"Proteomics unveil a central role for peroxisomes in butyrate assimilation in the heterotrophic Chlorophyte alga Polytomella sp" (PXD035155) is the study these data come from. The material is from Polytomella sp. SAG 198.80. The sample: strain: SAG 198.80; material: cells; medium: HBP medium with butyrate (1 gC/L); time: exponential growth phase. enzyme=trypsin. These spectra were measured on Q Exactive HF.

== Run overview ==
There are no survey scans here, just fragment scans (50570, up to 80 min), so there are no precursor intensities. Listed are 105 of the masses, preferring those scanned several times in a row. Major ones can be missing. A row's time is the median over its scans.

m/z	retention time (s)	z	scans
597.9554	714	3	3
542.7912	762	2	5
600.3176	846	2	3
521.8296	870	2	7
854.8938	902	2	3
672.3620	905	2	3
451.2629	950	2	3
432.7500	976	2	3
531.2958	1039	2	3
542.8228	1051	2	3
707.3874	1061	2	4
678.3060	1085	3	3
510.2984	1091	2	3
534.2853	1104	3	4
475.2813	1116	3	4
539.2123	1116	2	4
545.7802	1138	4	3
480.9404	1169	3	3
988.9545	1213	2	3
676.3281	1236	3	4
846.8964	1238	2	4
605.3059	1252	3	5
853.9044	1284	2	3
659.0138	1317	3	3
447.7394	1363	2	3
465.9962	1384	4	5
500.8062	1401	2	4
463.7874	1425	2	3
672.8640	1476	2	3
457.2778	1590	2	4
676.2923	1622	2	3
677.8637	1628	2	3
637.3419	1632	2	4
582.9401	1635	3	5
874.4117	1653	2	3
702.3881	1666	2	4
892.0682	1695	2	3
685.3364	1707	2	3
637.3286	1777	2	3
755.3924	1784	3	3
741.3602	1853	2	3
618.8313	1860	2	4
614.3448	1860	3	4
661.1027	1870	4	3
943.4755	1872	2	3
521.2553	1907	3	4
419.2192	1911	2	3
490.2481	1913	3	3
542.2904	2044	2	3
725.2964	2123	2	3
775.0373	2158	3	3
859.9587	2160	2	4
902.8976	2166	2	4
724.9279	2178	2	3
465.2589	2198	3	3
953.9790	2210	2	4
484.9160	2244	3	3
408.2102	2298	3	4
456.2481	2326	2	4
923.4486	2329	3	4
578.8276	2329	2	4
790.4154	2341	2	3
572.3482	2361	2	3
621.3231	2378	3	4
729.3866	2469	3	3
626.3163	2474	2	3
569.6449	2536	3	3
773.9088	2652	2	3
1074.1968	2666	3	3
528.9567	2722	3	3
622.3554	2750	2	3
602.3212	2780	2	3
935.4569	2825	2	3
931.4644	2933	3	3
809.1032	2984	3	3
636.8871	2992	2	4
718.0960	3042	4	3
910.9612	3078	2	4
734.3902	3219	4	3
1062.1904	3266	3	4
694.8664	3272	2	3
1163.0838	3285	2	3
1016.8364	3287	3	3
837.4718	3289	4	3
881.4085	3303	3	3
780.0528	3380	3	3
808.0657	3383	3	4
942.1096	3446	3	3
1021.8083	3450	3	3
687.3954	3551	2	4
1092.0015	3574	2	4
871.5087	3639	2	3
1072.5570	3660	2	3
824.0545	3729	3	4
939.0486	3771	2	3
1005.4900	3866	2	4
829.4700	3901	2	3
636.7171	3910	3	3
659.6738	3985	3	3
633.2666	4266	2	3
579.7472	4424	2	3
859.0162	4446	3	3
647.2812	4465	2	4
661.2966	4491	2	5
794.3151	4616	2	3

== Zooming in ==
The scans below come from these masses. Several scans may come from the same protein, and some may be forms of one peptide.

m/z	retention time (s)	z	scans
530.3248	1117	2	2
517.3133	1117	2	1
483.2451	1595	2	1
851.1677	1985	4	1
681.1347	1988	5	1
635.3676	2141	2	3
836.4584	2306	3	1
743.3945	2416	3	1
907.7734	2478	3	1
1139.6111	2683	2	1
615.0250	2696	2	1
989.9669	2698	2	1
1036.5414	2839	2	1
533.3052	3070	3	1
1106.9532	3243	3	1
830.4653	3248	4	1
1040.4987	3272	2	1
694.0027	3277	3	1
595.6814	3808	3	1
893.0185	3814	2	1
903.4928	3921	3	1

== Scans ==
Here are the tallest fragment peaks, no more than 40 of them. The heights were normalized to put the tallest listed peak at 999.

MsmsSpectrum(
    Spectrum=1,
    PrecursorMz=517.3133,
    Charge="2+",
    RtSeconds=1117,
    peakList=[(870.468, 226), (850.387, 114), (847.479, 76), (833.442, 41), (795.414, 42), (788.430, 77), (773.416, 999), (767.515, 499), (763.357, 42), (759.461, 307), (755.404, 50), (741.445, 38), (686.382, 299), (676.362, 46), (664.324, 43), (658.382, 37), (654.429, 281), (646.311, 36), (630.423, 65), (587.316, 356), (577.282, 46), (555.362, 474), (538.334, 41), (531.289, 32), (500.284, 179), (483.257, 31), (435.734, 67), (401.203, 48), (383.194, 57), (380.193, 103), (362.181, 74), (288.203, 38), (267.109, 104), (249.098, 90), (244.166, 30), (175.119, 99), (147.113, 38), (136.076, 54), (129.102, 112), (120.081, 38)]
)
Rank 1: EHLVPAVLR, very strong, 99%
Peak identities:
- y1+, 175.119
- y2+, 288.203
- y5+, 555.362
- y6+, 654.429
- y7+, 767.515
- b2+, 267.109
- b3+, 380.193
- y5-NH3+, 538.334
- b2-H2O+, 249.098
- b3-H2O+, 362.181
Probable second peptide in the scan: YPSVSPLDR, charge 2, m/z 517.27; its peaks: y4+ 500.284, y5+ 587.316, y6+ 686.382, y7+ 773.416, y8+ 870.468

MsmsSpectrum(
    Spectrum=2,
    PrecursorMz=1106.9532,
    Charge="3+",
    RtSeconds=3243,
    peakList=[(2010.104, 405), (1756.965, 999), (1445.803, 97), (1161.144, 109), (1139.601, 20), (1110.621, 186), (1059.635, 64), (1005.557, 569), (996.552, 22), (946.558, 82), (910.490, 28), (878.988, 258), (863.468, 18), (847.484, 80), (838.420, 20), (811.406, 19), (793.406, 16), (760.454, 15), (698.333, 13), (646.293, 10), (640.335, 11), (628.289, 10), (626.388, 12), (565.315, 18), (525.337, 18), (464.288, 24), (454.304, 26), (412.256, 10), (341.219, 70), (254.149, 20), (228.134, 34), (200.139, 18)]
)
Rank 1: NILLATGSEVTPLPGVPVDEEKIVSSTGALALK, strong, 90%
Peak identities:
- y8+, 760.454
- y9+, 847.484
- y10+, 946.558
- y11+, 1059.635
- y14+, 1445.803
- y17+, 1756.965
- y17++, 878.988
- y20+, 2010.104
- y20++, 1005.557
- y22++, 1110.621
- y23++, 1161.144
- b2+, 228.134
- b3+, 341.219
- b4+, 454.304
- b5+, 525.337
- b6+, 626.388
- y20-H2O++, 996.552
- a2+, 200.139
- int. PGV, 254.149
- int. PLPGV, 464.288
- int. PVDEEK, 698.333

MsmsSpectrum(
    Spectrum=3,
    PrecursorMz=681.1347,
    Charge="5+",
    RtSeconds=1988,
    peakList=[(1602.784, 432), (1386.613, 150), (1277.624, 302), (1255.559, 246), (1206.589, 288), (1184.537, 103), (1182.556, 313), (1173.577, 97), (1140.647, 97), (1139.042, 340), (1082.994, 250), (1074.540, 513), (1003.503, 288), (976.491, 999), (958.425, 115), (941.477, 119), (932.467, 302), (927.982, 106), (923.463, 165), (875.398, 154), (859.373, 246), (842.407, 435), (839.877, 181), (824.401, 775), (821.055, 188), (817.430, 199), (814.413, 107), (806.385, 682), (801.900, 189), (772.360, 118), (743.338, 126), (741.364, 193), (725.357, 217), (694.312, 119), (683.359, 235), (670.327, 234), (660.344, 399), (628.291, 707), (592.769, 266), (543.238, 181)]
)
Rank 1: VGHVNYATVPSIC(cam)YTHPEVAMVGLSEDEAKK, strong, 90%
Peak identities:
- y7+, 806.385
- y9+, 976.491
- y11+, 1206.589
- y12+, 1277.624
- y15+, 1602.784
- y15++, 801.900
- y20++, 1139.042
- y21++, 1182.556
- y22+++, 821.055
- b6+, 670.327
- b7+, 741.364
- b8+, 842.407
- b9+, 941.477
- b8-H2O+, 824.401
- b9-H2O+, 923.463
- b14-H2O++, 772.360
- a8+, 814.413

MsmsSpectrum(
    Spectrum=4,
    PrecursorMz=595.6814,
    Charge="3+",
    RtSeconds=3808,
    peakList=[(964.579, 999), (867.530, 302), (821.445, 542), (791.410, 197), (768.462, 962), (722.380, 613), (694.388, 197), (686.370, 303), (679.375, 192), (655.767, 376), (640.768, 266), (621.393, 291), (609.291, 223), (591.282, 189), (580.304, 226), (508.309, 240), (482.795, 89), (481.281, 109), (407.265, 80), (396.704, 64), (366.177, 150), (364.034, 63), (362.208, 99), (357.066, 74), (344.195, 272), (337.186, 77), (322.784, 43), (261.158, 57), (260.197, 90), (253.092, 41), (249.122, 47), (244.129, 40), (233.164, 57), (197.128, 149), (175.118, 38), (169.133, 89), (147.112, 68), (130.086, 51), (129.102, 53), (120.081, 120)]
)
Rank 1: AATIDHLVPVFLTFLK, very strong, 99%
Peak identities:
- y1+, 147.112
- y2+, 260.197
- y3+, 407.265
- y4+, 508.309
- y5+, 621.393
- y6+, 768.462
- y7+, 867.530
- y8+, 964.579
- y8++, 482.795
- b3+, 244.129
- b6+, 609.291
- b7+, 722.380
- b8+, 821.445
- y1-H2O+, 129.102
- y1-NH3+, 130.086
- b6-H2O+, 591.282
- a7+, 694.388
- int. VP-CO, 169.133
- int. VP, 197.128
- int. FL-CO, 233.164
- int. TF, 249.122
- int. DH, 253.092
- int. FL, 261.158
- int. PVF, 344.195
- int. FLT, 362.208
- int. IDH, 366.177
- imm F, 120.081

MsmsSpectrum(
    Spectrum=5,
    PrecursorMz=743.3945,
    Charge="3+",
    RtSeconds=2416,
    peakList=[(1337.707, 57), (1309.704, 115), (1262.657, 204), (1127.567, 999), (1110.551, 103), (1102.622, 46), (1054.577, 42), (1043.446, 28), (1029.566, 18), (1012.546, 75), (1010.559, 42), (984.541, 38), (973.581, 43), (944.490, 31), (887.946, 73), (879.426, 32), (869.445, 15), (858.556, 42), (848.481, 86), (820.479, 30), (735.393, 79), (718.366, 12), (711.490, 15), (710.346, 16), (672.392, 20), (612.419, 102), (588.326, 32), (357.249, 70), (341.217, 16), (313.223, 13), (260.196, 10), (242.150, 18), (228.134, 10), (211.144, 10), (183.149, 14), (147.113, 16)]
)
Rank 1: IGAVLPDNSVC(cam)EDFVPVIKR, strong, 90%
Peak identities:
- y5+, 612.419
- y6+, 711.490
- y7+, 858.556
- y8+, 973.581
- y9+, 1102.622
- y10+, 1262.657
- y15++, 887.946
- y16++, 944.490
- b3+, 242.150
- b4+, 341.217
- y15-NH3++, 879.426
- a4+, 313.223
- int. GAV, 228.134
Probable second peptide in the scan: RGFVQFIYDPIK, charge 2, m/z 741.91; its peaks: y1+ 147.113, y2+ 260.196, y3+ 357.249, b5+ 588.326, b6+ 735.393, b7+ 848.481

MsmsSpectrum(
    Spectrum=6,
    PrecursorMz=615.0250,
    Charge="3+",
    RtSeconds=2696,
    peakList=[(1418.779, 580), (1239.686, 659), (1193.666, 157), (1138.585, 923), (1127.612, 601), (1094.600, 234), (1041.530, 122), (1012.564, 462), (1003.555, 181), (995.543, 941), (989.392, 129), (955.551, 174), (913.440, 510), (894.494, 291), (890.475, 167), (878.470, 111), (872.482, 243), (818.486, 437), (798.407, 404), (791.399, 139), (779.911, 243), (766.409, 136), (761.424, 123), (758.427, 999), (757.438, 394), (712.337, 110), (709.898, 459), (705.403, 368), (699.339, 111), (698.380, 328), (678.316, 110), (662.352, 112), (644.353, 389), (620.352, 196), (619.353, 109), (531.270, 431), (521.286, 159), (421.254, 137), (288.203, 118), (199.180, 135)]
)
Rank 1: LLTPPQVVTHIIPC(cam)VR, very strong, 99%
Peak identities:
- y4+, 531.270
- y5+, 644.353
- y6+, 757.438
- y7+, 894.494
- y8+, 995.543
- y9+, 1094.600
- y10+, 1193.666
- y12+, 1418.779
- y12++, 709.898
- y13++, 758.427
- a2+, 199.180
Probable second peptide in the scan: NLGYEHPEFEVPKDVYDVFR, charge 4, m/z 614.05; its peaks: y3+ 421.254, y5+ 699.339, y6+ 798.407, y7+ 913.440, y8+ 1041.530, y9+ 1138.585

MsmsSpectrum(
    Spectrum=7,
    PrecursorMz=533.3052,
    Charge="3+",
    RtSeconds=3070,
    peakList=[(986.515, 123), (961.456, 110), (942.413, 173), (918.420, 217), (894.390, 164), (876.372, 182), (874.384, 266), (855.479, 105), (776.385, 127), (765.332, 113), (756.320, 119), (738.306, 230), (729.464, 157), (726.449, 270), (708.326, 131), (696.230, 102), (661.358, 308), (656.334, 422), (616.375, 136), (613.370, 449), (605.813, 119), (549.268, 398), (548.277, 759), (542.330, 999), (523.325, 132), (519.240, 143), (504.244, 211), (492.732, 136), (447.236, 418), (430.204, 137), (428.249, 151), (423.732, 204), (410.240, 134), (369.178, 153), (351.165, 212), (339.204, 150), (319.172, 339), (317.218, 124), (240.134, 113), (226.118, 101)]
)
Rank 1: VALASVAMELAPQLGK, strong, 90%
Peak identities:
- y3+, 317.218
- y5+, 542.330
- y6+, 613.370
- y7+, 726.449
- y8+, 855.479
- y8++, 428.249
- y9+, 986.515
- b6-H2O+, 523.325
- int. PQL, 339.204
- int. LAPQ, 410.240

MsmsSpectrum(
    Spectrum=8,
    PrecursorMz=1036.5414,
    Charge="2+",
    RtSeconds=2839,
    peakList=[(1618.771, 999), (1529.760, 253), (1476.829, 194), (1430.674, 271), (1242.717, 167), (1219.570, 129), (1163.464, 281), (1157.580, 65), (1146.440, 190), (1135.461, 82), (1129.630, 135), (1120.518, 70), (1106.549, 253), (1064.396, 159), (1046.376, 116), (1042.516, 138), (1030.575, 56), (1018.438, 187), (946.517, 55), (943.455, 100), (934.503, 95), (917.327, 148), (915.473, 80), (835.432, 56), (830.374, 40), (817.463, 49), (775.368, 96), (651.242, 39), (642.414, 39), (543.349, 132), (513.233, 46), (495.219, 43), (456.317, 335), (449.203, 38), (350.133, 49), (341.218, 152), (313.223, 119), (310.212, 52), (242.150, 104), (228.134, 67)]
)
Relative to scan 5, the neutral mass is about 156.09 Da lighter. The peaks in common include scan 5's b3+ and b4+. Moved by the same mass: that scan's y5+ to 456.317 (y4+ here), y9+ to 946.517 (y8+ here), y10+ to 1106.549 (y9+ here).
Rank 1: IGAVLPDNSVC(cam)EDFVPVIK, strong, 90%
Peak identities:
- y4+, 456.317
- y8+, 946.517
- y9+, 1106.549
- y14+, 1618.771
- b3+, 242.150
- b4+, 341.218
- a4+, 313.223
- int. GAV, 228.134
- int. VLP, 310.212
- int. PDNSV, 513.233

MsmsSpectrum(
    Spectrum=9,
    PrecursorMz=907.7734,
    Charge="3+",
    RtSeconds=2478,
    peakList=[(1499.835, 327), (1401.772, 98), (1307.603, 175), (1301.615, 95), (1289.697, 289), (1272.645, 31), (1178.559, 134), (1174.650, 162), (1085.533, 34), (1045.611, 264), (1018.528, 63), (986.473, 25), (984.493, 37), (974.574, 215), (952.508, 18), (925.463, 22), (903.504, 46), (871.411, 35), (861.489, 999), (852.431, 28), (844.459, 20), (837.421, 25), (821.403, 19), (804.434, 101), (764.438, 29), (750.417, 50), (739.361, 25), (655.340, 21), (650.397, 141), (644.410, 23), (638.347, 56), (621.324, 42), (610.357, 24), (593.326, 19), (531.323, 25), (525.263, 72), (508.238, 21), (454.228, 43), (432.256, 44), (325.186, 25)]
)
Rank 1: LSTEPSKGGEVSEIEC(cam)DVC(cam)LVSIGR, strong, 90%
Peak identities:
- y4+, 432.256
- y5+, 531.323
- y6+, 644.410
- y7+, 804.434
- y8+, 903.504
- y9+, 1018.528
- y10+, 1178.559
- y11+, 1307.603
- b10+, 986.473
- b11+, 1085.533
- b13+, 1301.615

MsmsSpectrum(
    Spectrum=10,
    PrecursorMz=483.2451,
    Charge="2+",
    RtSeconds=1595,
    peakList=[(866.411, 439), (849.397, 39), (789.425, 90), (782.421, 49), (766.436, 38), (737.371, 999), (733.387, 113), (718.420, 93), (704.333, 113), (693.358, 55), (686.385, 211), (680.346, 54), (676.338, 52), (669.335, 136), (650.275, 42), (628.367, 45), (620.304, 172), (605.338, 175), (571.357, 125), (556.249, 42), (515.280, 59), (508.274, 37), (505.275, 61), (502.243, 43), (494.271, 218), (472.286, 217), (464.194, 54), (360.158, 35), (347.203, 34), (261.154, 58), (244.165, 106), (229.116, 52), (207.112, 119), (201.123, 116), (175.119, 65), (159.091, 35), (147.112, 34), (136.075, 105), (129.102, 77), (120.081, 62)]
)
Rank 1: VEGWFTAR, very strong, 99%
Peak identities:
- y1+, 175.119
- y3+, 347.203
- y4+, 494.271
- y5+, 680.346
- y6+, 737.371
- y7+, 866.411
- b2+, 229.116
- a2+, 201.123
- imm F, 120.081
- imm W, 159.091

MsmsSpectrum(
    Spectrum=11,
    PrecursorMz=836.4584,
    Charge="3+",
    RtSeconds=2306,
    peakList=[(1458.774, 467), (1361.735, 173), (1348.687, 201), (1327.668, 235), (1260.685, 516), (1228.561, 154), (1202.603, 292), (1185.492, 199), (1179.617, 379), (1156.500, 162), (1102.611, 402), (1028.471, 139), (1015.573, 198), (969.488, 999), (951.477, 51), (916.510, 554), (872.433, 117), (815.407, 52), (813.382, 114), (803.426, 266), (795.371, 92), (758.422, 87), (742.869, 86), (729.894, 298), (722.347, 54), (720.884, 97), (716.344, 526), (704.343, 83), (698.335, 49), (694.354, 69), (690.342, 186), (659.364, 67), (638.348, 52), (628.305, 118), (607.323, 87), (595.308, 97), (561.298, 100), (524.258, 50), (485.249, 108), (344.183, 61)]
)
Rank 1: TKNILLATGSEVTPLPGVPVDEEK, weak, 60%; or something else, weak, 40%
Peak identities:
- y6+, 716.344
- y7+, 815.407
- y8+, 872.433
- y9+, 969.488
- y9++, 485.249
- y11+, 1179.617
- y6-H2O+, 698.335
- y9-H2O+, 951.477
- y13-H2O+, 1361.735
Probable second peptide in the scan: LVPTGTSVLIEGELSR, charge 2, m/z 835.97; its peaks: y5+ 561.298, y6+ 690.342, y7+ 803.426, y8+ 916.510, y9+ 1015.573, y10+ 1102.611, y14+ 1458.774

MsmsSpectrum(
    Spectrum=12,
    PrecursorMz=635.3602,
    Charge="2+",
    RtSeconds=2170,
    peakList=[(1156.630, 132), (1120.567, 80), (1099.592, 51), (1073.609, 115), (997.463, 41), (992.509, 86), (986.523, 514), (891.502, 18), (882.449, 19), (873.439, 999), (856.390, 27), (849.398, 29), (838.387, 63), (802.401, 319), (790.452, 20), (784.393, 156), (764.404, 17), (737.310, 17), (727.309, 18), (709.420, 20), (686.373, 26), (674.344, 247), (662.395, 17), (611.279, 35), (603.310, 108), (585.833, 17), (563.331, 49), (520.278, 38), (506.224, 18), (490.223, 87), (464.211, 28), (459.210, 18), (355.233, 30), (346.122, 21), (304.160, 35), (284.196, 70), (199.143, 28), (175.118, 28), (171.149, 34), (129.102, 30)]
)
Rank 1: LGIIAQALGEER, very strong, 99%
Peak identities:
- y1+, 175.118
- y2+, 304.160
- y4+, 490.223
- y5+, 603.310
- y6+, 674.344
- y7+, 802.401
- y8+, 873.439
- y9+, 986.523
- y11+, 1156.630
- b3+, 284.196
- y7-H2O+, 784.393
- int. GIIA, 355.233

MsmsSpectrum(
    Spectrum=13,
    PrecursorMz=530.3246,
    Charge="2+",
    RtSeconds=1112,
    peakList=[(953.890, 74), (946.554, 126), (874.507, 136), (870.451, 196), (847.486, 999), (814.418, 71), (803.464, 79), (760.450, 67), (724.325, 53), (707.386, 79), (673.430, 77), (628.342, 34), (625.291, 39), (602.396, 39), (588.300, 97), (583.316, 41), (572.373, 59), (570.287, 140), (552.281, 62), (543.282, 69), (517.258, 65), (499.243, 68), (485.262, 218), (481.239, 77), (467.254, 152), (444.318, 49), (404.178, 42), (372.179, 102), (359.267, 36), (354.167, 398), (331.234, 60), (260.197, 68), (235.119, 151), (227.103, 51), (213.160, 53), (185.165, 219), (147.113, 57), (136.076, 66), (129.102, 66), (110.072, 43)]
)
Against scan 2, this peptide measures about 2259.20 Da lighter. Shared peaks include scan 2's y8+, y9+ and y10+.
Rank 1: IVSSTGALALK, very strong, 99%
Peak identities:
- y1+, 147.113
- y2+, 260.197
- y3+, 331.234
- y4+, 444.318
- y6+, 572.373
- y7+, 673.430
- y8+, 760.450
- y9+, 847.486
- y10+, 946.554
- b2+, 213.160
- y1-H2O+, 129.102
- a2+, 185.165

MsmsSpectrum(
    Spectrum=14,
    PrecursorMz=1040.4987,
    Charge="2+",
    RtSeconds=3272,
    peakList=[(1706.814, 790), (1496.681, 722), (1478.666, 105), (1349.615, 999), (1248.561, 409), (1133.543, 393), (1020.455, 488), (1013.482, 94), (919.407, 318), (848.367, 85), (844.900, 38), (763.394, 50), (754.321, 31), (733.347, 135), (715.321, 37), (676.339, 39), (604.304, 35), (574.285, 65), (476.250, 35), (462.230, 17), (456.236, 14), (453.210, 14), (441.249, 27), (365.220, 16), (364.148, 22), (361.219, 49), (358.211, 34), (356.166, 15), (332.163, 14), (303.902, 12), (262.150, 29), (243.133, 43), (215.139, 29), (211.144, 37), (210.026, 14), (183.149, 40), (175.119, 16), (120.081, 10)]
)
Rank 1: ELMPLFTDLTADEQDSVR, very strong, 99%
Peak identities:
- y1+, 175.119
- y3+, 361.219
- y4+, 476.250
- y5+, 604.304
- y6+, 733.347
- y7+, 848.367
- y8+, 919.407
- y9+, 1020.455
- y10+, 1133.543
- y11+, 1248.561
- y12+, 1349.615
- y13+, 1496.681
- y15+, 1706.814
- b2+, 243.133
- y13-H2O+, 1478.666
- y15-H2O++, 844.900
- b3-H2O+, 356.166
- b4-H2O+, 453.210
- a2+, 215.139
- int. PL-CO, 183.149
- int. PL, 211.144
- int. PLF, 358.211
- int. FTD, 364.148
- int. PLFTD, 574.285
- imm F, 120.081

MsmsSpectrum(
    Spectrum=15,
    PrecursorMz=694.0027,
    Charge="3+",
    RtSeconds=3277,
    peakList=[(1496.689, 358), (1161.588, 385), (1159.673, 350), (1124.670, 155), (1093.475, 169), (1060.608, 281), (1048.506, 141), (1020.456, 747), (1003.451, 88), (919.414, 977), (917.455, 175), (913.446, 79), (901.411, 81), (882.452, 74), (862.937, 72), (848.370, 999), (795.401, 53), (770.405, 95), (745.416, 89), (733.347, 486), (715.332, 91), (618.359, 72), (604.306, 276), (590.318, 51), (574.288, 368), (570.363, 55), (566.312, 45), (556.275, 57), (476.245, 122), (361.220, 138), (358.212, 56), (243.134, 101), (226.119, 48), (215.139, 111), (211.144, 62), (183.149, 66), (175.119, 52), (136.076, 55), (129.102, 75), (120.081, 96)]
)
Same neutral mass as scan 14, at another charge and at about the same time. Shared peaks include that scan's y3+, y4+, y5+, y6+, y7+, y8+, y9+ and y13+.
Rank 1: ELMPLFTDLTADEQDSVR, very strong, 99%
Peak identities:
- y1+, 175.119
- y3+, 361.220
- y4+, 476.245
- y5+, 604.306
- y6+, 733.347
- y7+, 848.370
- y8+, 919.414
- y9+, 1020.456
- y13+, 1496.689
- b2+, 243.134
- b10+, 1161.588
- y6-H2O+, 715.332
- y8-H2O+, 901.411
- a2+, 215.139
- int. PL-CO, 183.149
- int. PL, 211.144
- int. PLF, 358.212
- int. PLFTD, 574.288
- imm F, 120.081

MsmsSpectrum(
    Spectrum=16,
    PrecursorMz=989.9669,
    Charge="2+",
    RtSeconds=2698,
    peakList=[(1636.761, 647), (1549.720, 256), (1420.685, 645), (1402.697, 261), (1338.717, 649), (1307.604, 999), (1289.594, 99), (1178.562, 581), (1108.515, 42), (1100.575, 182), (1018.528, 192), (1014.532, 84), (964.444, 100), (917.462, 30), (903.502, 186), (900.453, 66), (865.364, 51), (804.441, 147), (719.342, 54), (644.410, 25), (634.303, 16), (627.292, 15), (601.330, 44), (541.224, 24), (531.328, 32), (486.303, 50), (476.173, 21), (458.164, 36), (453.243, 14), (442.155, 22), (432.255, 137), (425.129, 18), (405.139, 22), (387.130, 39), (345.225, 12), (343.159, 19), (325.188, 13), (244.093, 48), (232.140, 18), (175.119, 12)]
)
Compared with scan 9, the neutral mass is about 742.38 Da lighter. The peaks in common include scan 9's y4+, y5+, y6+, y7+, y8+, y9+, y10+ and y11+. Moved by the same mass: that scan's b10+ to 244.093 (b3+ here), b11+ to 343.159 (b4+ here).
Rank 1: GGEVSEIEC(cam)DVC(cam)LVSIGR, very strong, 99%
Peak identities:
- y1+, 175.119
- y2+, 232.140
- y3+, 345.225
- y4+, 432.255
- y5+, 531.328
- y6+, 644.410
- y7+, 804.441
- y8+, 903.502
- y9+, 1018.528
- y10+, 1178.562
- y11+, 1307.604
- y12+, 1420.685
- y13+, 1549.720
- y14+, 1636.761
- b3+, 244.093
- b4+, 343.159
- y11-H2O+, 1289.594
- y12-H2O+, 1402.697
- b6-H2O+, 541.224

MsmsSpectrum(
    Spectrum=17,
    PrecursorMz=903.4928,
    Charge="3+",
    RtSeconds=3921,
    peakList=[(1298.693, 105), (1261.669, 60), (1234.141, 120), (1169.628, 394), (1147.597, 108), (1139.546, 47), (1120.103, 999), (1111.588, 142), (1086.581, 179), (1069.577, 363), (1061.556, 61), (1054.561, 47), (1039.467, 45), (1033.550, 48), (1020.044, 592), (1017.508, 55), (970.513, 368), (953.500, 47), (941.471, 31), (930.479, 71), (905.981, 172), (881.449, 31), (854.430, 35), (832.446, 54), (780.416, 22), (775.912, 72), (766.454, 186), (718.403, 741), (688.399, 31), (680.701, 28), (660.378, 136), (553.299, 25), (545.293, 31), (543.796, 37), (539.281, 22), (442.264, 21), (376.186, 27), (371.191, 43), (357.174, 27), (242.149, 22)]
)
Rank 1: LGAEVTVVEFLDHIVPTLDSEIRR, very strong, 99%
Peak identities:
- y5+, 660.378
- y9+, 1086.581
- y9++, 543.796
- y12++, 718.403
- y13++, 775.912
- y14++, 832.446
- y15++, 905.981
- y16++, 970.513
- y17++, 1020.044
- y18++, 1069.577
- y19++, 1120.103
- y20++, 1169.628
- y21++, 1234.141
- b3+, 242.149
- b4+, 371.191
- y19-NH3++, 1111.588
- b6-H2O+, 553.299
- int. GAEV, 357.174
- int. VEF, 376.186

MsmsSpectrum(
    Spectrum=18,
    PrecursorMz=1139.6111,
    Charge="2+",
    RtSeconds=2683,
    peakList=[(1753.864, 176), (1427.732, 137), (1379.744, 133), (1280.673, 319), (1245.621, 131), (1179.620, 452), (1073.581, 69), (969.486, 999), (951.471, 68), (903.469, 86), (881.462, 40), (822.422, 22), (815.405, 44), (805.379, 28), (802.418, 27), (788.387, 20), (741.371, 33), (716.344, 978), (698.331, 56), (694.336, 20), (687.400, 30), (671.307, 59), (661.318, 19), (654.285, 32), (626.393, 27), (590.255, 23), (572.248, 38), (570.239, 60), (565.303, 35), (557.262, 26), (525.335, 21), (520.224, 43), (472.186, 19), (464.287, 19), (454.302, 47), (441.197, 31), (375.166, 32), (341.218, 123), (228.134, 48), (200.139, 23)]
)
Compared with scan 2, this peptide measures about 1040.63 Da lighter. Recurring here: scan 2's b2+, b3+, b4+ and b5+. Shifted by that mass: that scan's y17+ to 716.344 (y6+ here), y20+ to 969.486 (y9+ here).
Rank 1: NILLATGSEVTPLPGVPVDEEK, very strong, 99%
Peak identities:
- y4+, 520.224
- y6+, 716.344
- y9+, 969.486
- y11+, 1179.620
- y12+, 1280.673
- y13+, 1379.744
- b2+, 228.134
- b3+, 341.218
- b4+, 454.302
- b5+, 525.335
- y6-H2O+, 698.331
- y9-H2O+, 951.471
- y21-H2O++, 1073.581
- a2+, 200.139
- int. PVDE, 441.197
- int. PLPGV, 464.287
- int. PVDEE, 570.239

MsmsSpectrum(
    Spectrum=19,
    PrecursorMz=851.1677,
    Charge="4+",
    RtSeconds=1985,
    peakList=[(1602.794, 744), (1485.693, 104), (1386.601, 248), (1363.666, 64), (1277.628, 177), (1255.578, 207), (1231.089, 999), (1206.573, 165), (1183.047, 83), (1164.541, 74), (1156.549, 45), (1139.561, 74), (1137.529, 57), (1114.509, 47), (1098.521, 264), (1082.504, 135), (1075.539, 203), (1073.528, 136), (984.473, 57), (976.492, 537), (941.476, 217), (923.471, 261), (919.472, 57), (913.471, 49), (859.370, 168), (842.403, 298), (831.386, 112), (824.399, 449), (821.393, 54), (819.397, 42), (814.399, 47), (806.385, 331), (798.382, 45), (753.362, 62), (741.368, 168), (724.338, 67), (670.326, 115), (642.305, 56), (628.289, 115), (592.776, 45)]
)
Same neutral mass as scan 3, in a different charge state and at about the same time. The peaks in common include that scan's b7+, b8+, b9+, y7+, y9+, y11+, y12+ and y15+.
Rank 1: VGHVNYATVPSIC(cam)YTHPEVAMVGLSEDEAKK, strong, 90%
Peak identities:
- y7+, 806.385
- y8+, 919.472
- y9+, 976.492
- y10+, 1075.539
- y11+, 1206.573
- y12+, 1277.628
- y14++, 753.362
- y15+, 1602.794
- y19++, 1082.504
- y22++, 1231.089
- b6+, 670.326
- b7+, 741.368
- b8+, 842.403
- b9+, 941.476
- b20++, 1098.521
- b7-NH3+, 724.338
- b8-H2O+, 824.399
- b9-H2O+, 923.471

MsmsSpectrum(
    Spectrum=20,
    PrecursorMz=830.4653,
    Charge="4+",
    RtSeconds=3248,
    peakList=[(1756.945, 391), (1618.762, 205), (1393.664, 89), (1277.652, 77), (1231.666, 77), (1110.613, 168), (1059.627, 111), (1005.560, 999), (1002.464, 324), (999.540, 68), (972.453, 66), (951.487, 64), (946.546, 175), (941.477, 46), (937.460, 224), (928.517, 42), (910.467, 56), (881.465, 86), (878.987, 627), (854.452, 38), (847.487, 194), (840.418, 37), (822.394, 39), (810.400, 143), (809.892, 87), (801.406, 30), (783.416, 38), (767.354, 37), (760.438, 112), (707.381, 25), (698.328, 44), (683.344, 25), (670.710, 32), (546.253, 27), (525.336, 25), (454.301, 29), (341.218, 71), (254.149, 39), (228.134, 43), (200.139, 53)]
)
The same neutral mass as scan 2, at another charge and at about the same time. The peaks in common include scan 2's b5+, y9+, y10+, y11+, y17+, y17++, y20++ and y22++.
Rank 1: NILLATGSEVTPLPGVPVDEEKIVSSTGALALK, strong, 90%
Peak identities:
- y9+, 847.487
- y10+, 946.546
- y11+, 1059.627
- y17+, 1756.945
- y17++, 878.987
- y18++, 928.517
- y20++, 1005.560
- y20+++, 670.710
- y22++, 1110.613
- b2+, 228.134
- b3+, 341.218
- b4+, 454.301
- b5+, 525.336
- b9-H2O+, 881.465
- a2+, 200.139
- int. PGV, 254.149

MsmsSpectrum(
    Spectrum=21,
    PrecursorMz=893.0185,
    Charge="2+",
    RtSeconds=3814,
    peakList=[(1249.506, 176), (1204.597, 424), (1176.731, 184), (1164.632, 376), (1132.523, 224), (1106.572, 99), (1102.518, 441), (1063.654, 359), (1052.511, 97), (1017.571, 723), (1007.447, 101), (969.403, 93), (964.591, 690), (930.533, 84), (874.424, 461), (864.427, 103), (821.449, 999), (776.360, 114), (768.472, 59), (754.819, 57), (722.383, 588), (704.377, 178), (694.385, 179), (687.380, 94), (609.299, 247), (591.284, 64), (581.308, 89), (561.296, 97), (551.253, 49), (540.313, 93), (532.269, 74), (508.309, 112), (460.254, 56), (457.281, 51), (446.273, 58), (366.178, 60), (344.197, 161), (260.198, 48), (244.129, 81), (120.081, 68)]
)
The same neutral mass as scan 4, in a different charge state and at about the same time. The peaks in common include that scan's b3+, b6+, b7+, b8+, y2+, y4+, y6+ and y8+.
Rank 1: AATIDHLVPVFLTFLK, very strong, 99%
Peak identities:
- y2+, 260.198
- y4+, 508.309
- y6+, 768.472
- y8+, 964.591
- y9+, 1063.654
- y10+, 1176.731
- b3+, 244.129
- b6+, 609.299
- b7+, 722.383
- b8+, 821.449
- b10+, 1017.571
- b11+, 1164.632
- b6-H2O+, 591.284
- b7-H2O+, 704.377
- a7+, 694.385
- int. PVF, 344.197
- int. IDH, 366.178
- int. PVFL, 457.281
- imm F, 120.081

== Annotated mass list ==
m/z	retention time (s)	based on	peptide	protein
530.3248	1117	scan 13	IVSSTGALALK	Dihydrolipoyl dehydrogenase (A0A6U0UY25)
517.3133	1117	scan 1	EHLVPAVLR	TOG domain-containing protein (A0A7S0Y9B7)
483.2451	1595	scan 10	VEGWFTAR	TOG domain-containing protein (A0A7S0Y9B7)
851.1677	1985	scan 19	VGHVNYATVPSIC(cam)YTHPEVAMVGLSEDEAKK	Dihydrolipoyl dehydrogenase (A0A6U0UY25)
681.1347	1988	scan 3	VGHVNYATVPSIC(cam)YTHPEVAMVGLSEDEAKK	Dihydrolipoyl dehydrogenase (A0A6U0UY25)
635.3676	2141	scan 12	LGIIAQALGEER	TOG domain-containing protein (A0A7S0Y9B7)
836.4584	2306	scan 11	TKNILLATGSEVTPLPGVPVDEEK (uncertain)	Dihydrolipoyl dehydrogenase (A0A6U0UY25), if the peptide is right
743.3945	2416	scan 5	IGAVLPDNSVC(cam)EDFVPVIKR	TOG domain-containing protein (A0A7S0Y9B7)
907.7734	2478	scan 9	LSTEPSKGGEVSEIEC(cam)DVC(cam)LVSIGR	Dihydrolipoyl dehydrogenase (A0A6U0UY25)
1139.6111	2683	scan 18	NILLATGSEVTPLPGVPVDEEK	Dihydrolipoyl dehydrogenase (A0A6U0UY25)
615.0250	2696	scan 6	LLTPPQVVTHIIPC(cam)VR	TOG domain-containing protein (A0A7S0Y9B7)
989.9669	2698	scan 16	GGEVSEIEC(cam)DVC(cam)LVSIGR	Dihydrolipoyl dehydrogenase (A0A6U0UY25)
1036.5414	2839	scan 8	IGAVLPDNSVC(cam)EDFVPVIK	TOG domain-containing protein (A0A7S0Y9B7)
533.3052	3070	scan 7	VALASVAMELAPQLGK	TOG domain-containing protein (A0A7S0Y9B7)
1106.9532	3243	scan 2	NILLATGSEVTPLPGVPVDEEKIVSSTGALALK	Dihydrolipoyl dehydrogenase (A0A6U0UY25)
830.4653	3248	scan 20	NILLATGSEVTPLPGVPVDEEKIVSSTGALALK	Dihydrolipoyl dehydrogenase (A0A6U0UY25)
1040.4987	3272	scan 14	ELMPLFTDLTADEQDSVR	TOG domain-containing protein (A0A7S0Y9B7)
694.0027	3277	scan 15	ELMPLFTDLTADEQDSVR	TOG domain-containing protein (A0A7S0Y9B7)
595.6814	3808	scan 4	AATIDHLVPVFLTFLK	TOG domain-containing protein (A0A7S0Y9B7)
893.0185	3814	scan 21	AATIDHLVPVFLTFLK	TOG domain-containing protein (A0A7S0Y9B7)
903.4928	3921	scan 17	LGAEVTVVEFLDHIVPTLDSEIRR	Dihydrolipoyl dehydrogenase (A0A6U0UY25)

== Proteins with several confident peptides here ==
- Scans 1, 4, 5, 6, 7, 8, 10, 12, 14, 15 and 21: 9 peptides of TOG domain-containing protein (PPAR00522_LOCUS3830, A0A7S0Y9B7, Polytomella parva). These scans cover residues 35-46, 115-134, 138-145, 205-222, 313-328, 340-371 and 477-485 of its 593 residues.
- Scans 2, 3, 9, 13, 16, 17, 18, 19 and 20: 7 peptides of Dihydrolipoyl dehydrogenase (PPAR00522_LOCUS5763, A0A6U0UY25, Polytomella parva). These scans cover residues 175-207, 232-255, 286-310 and 376-406 of its 504 residues. Scan 11 may belong here too.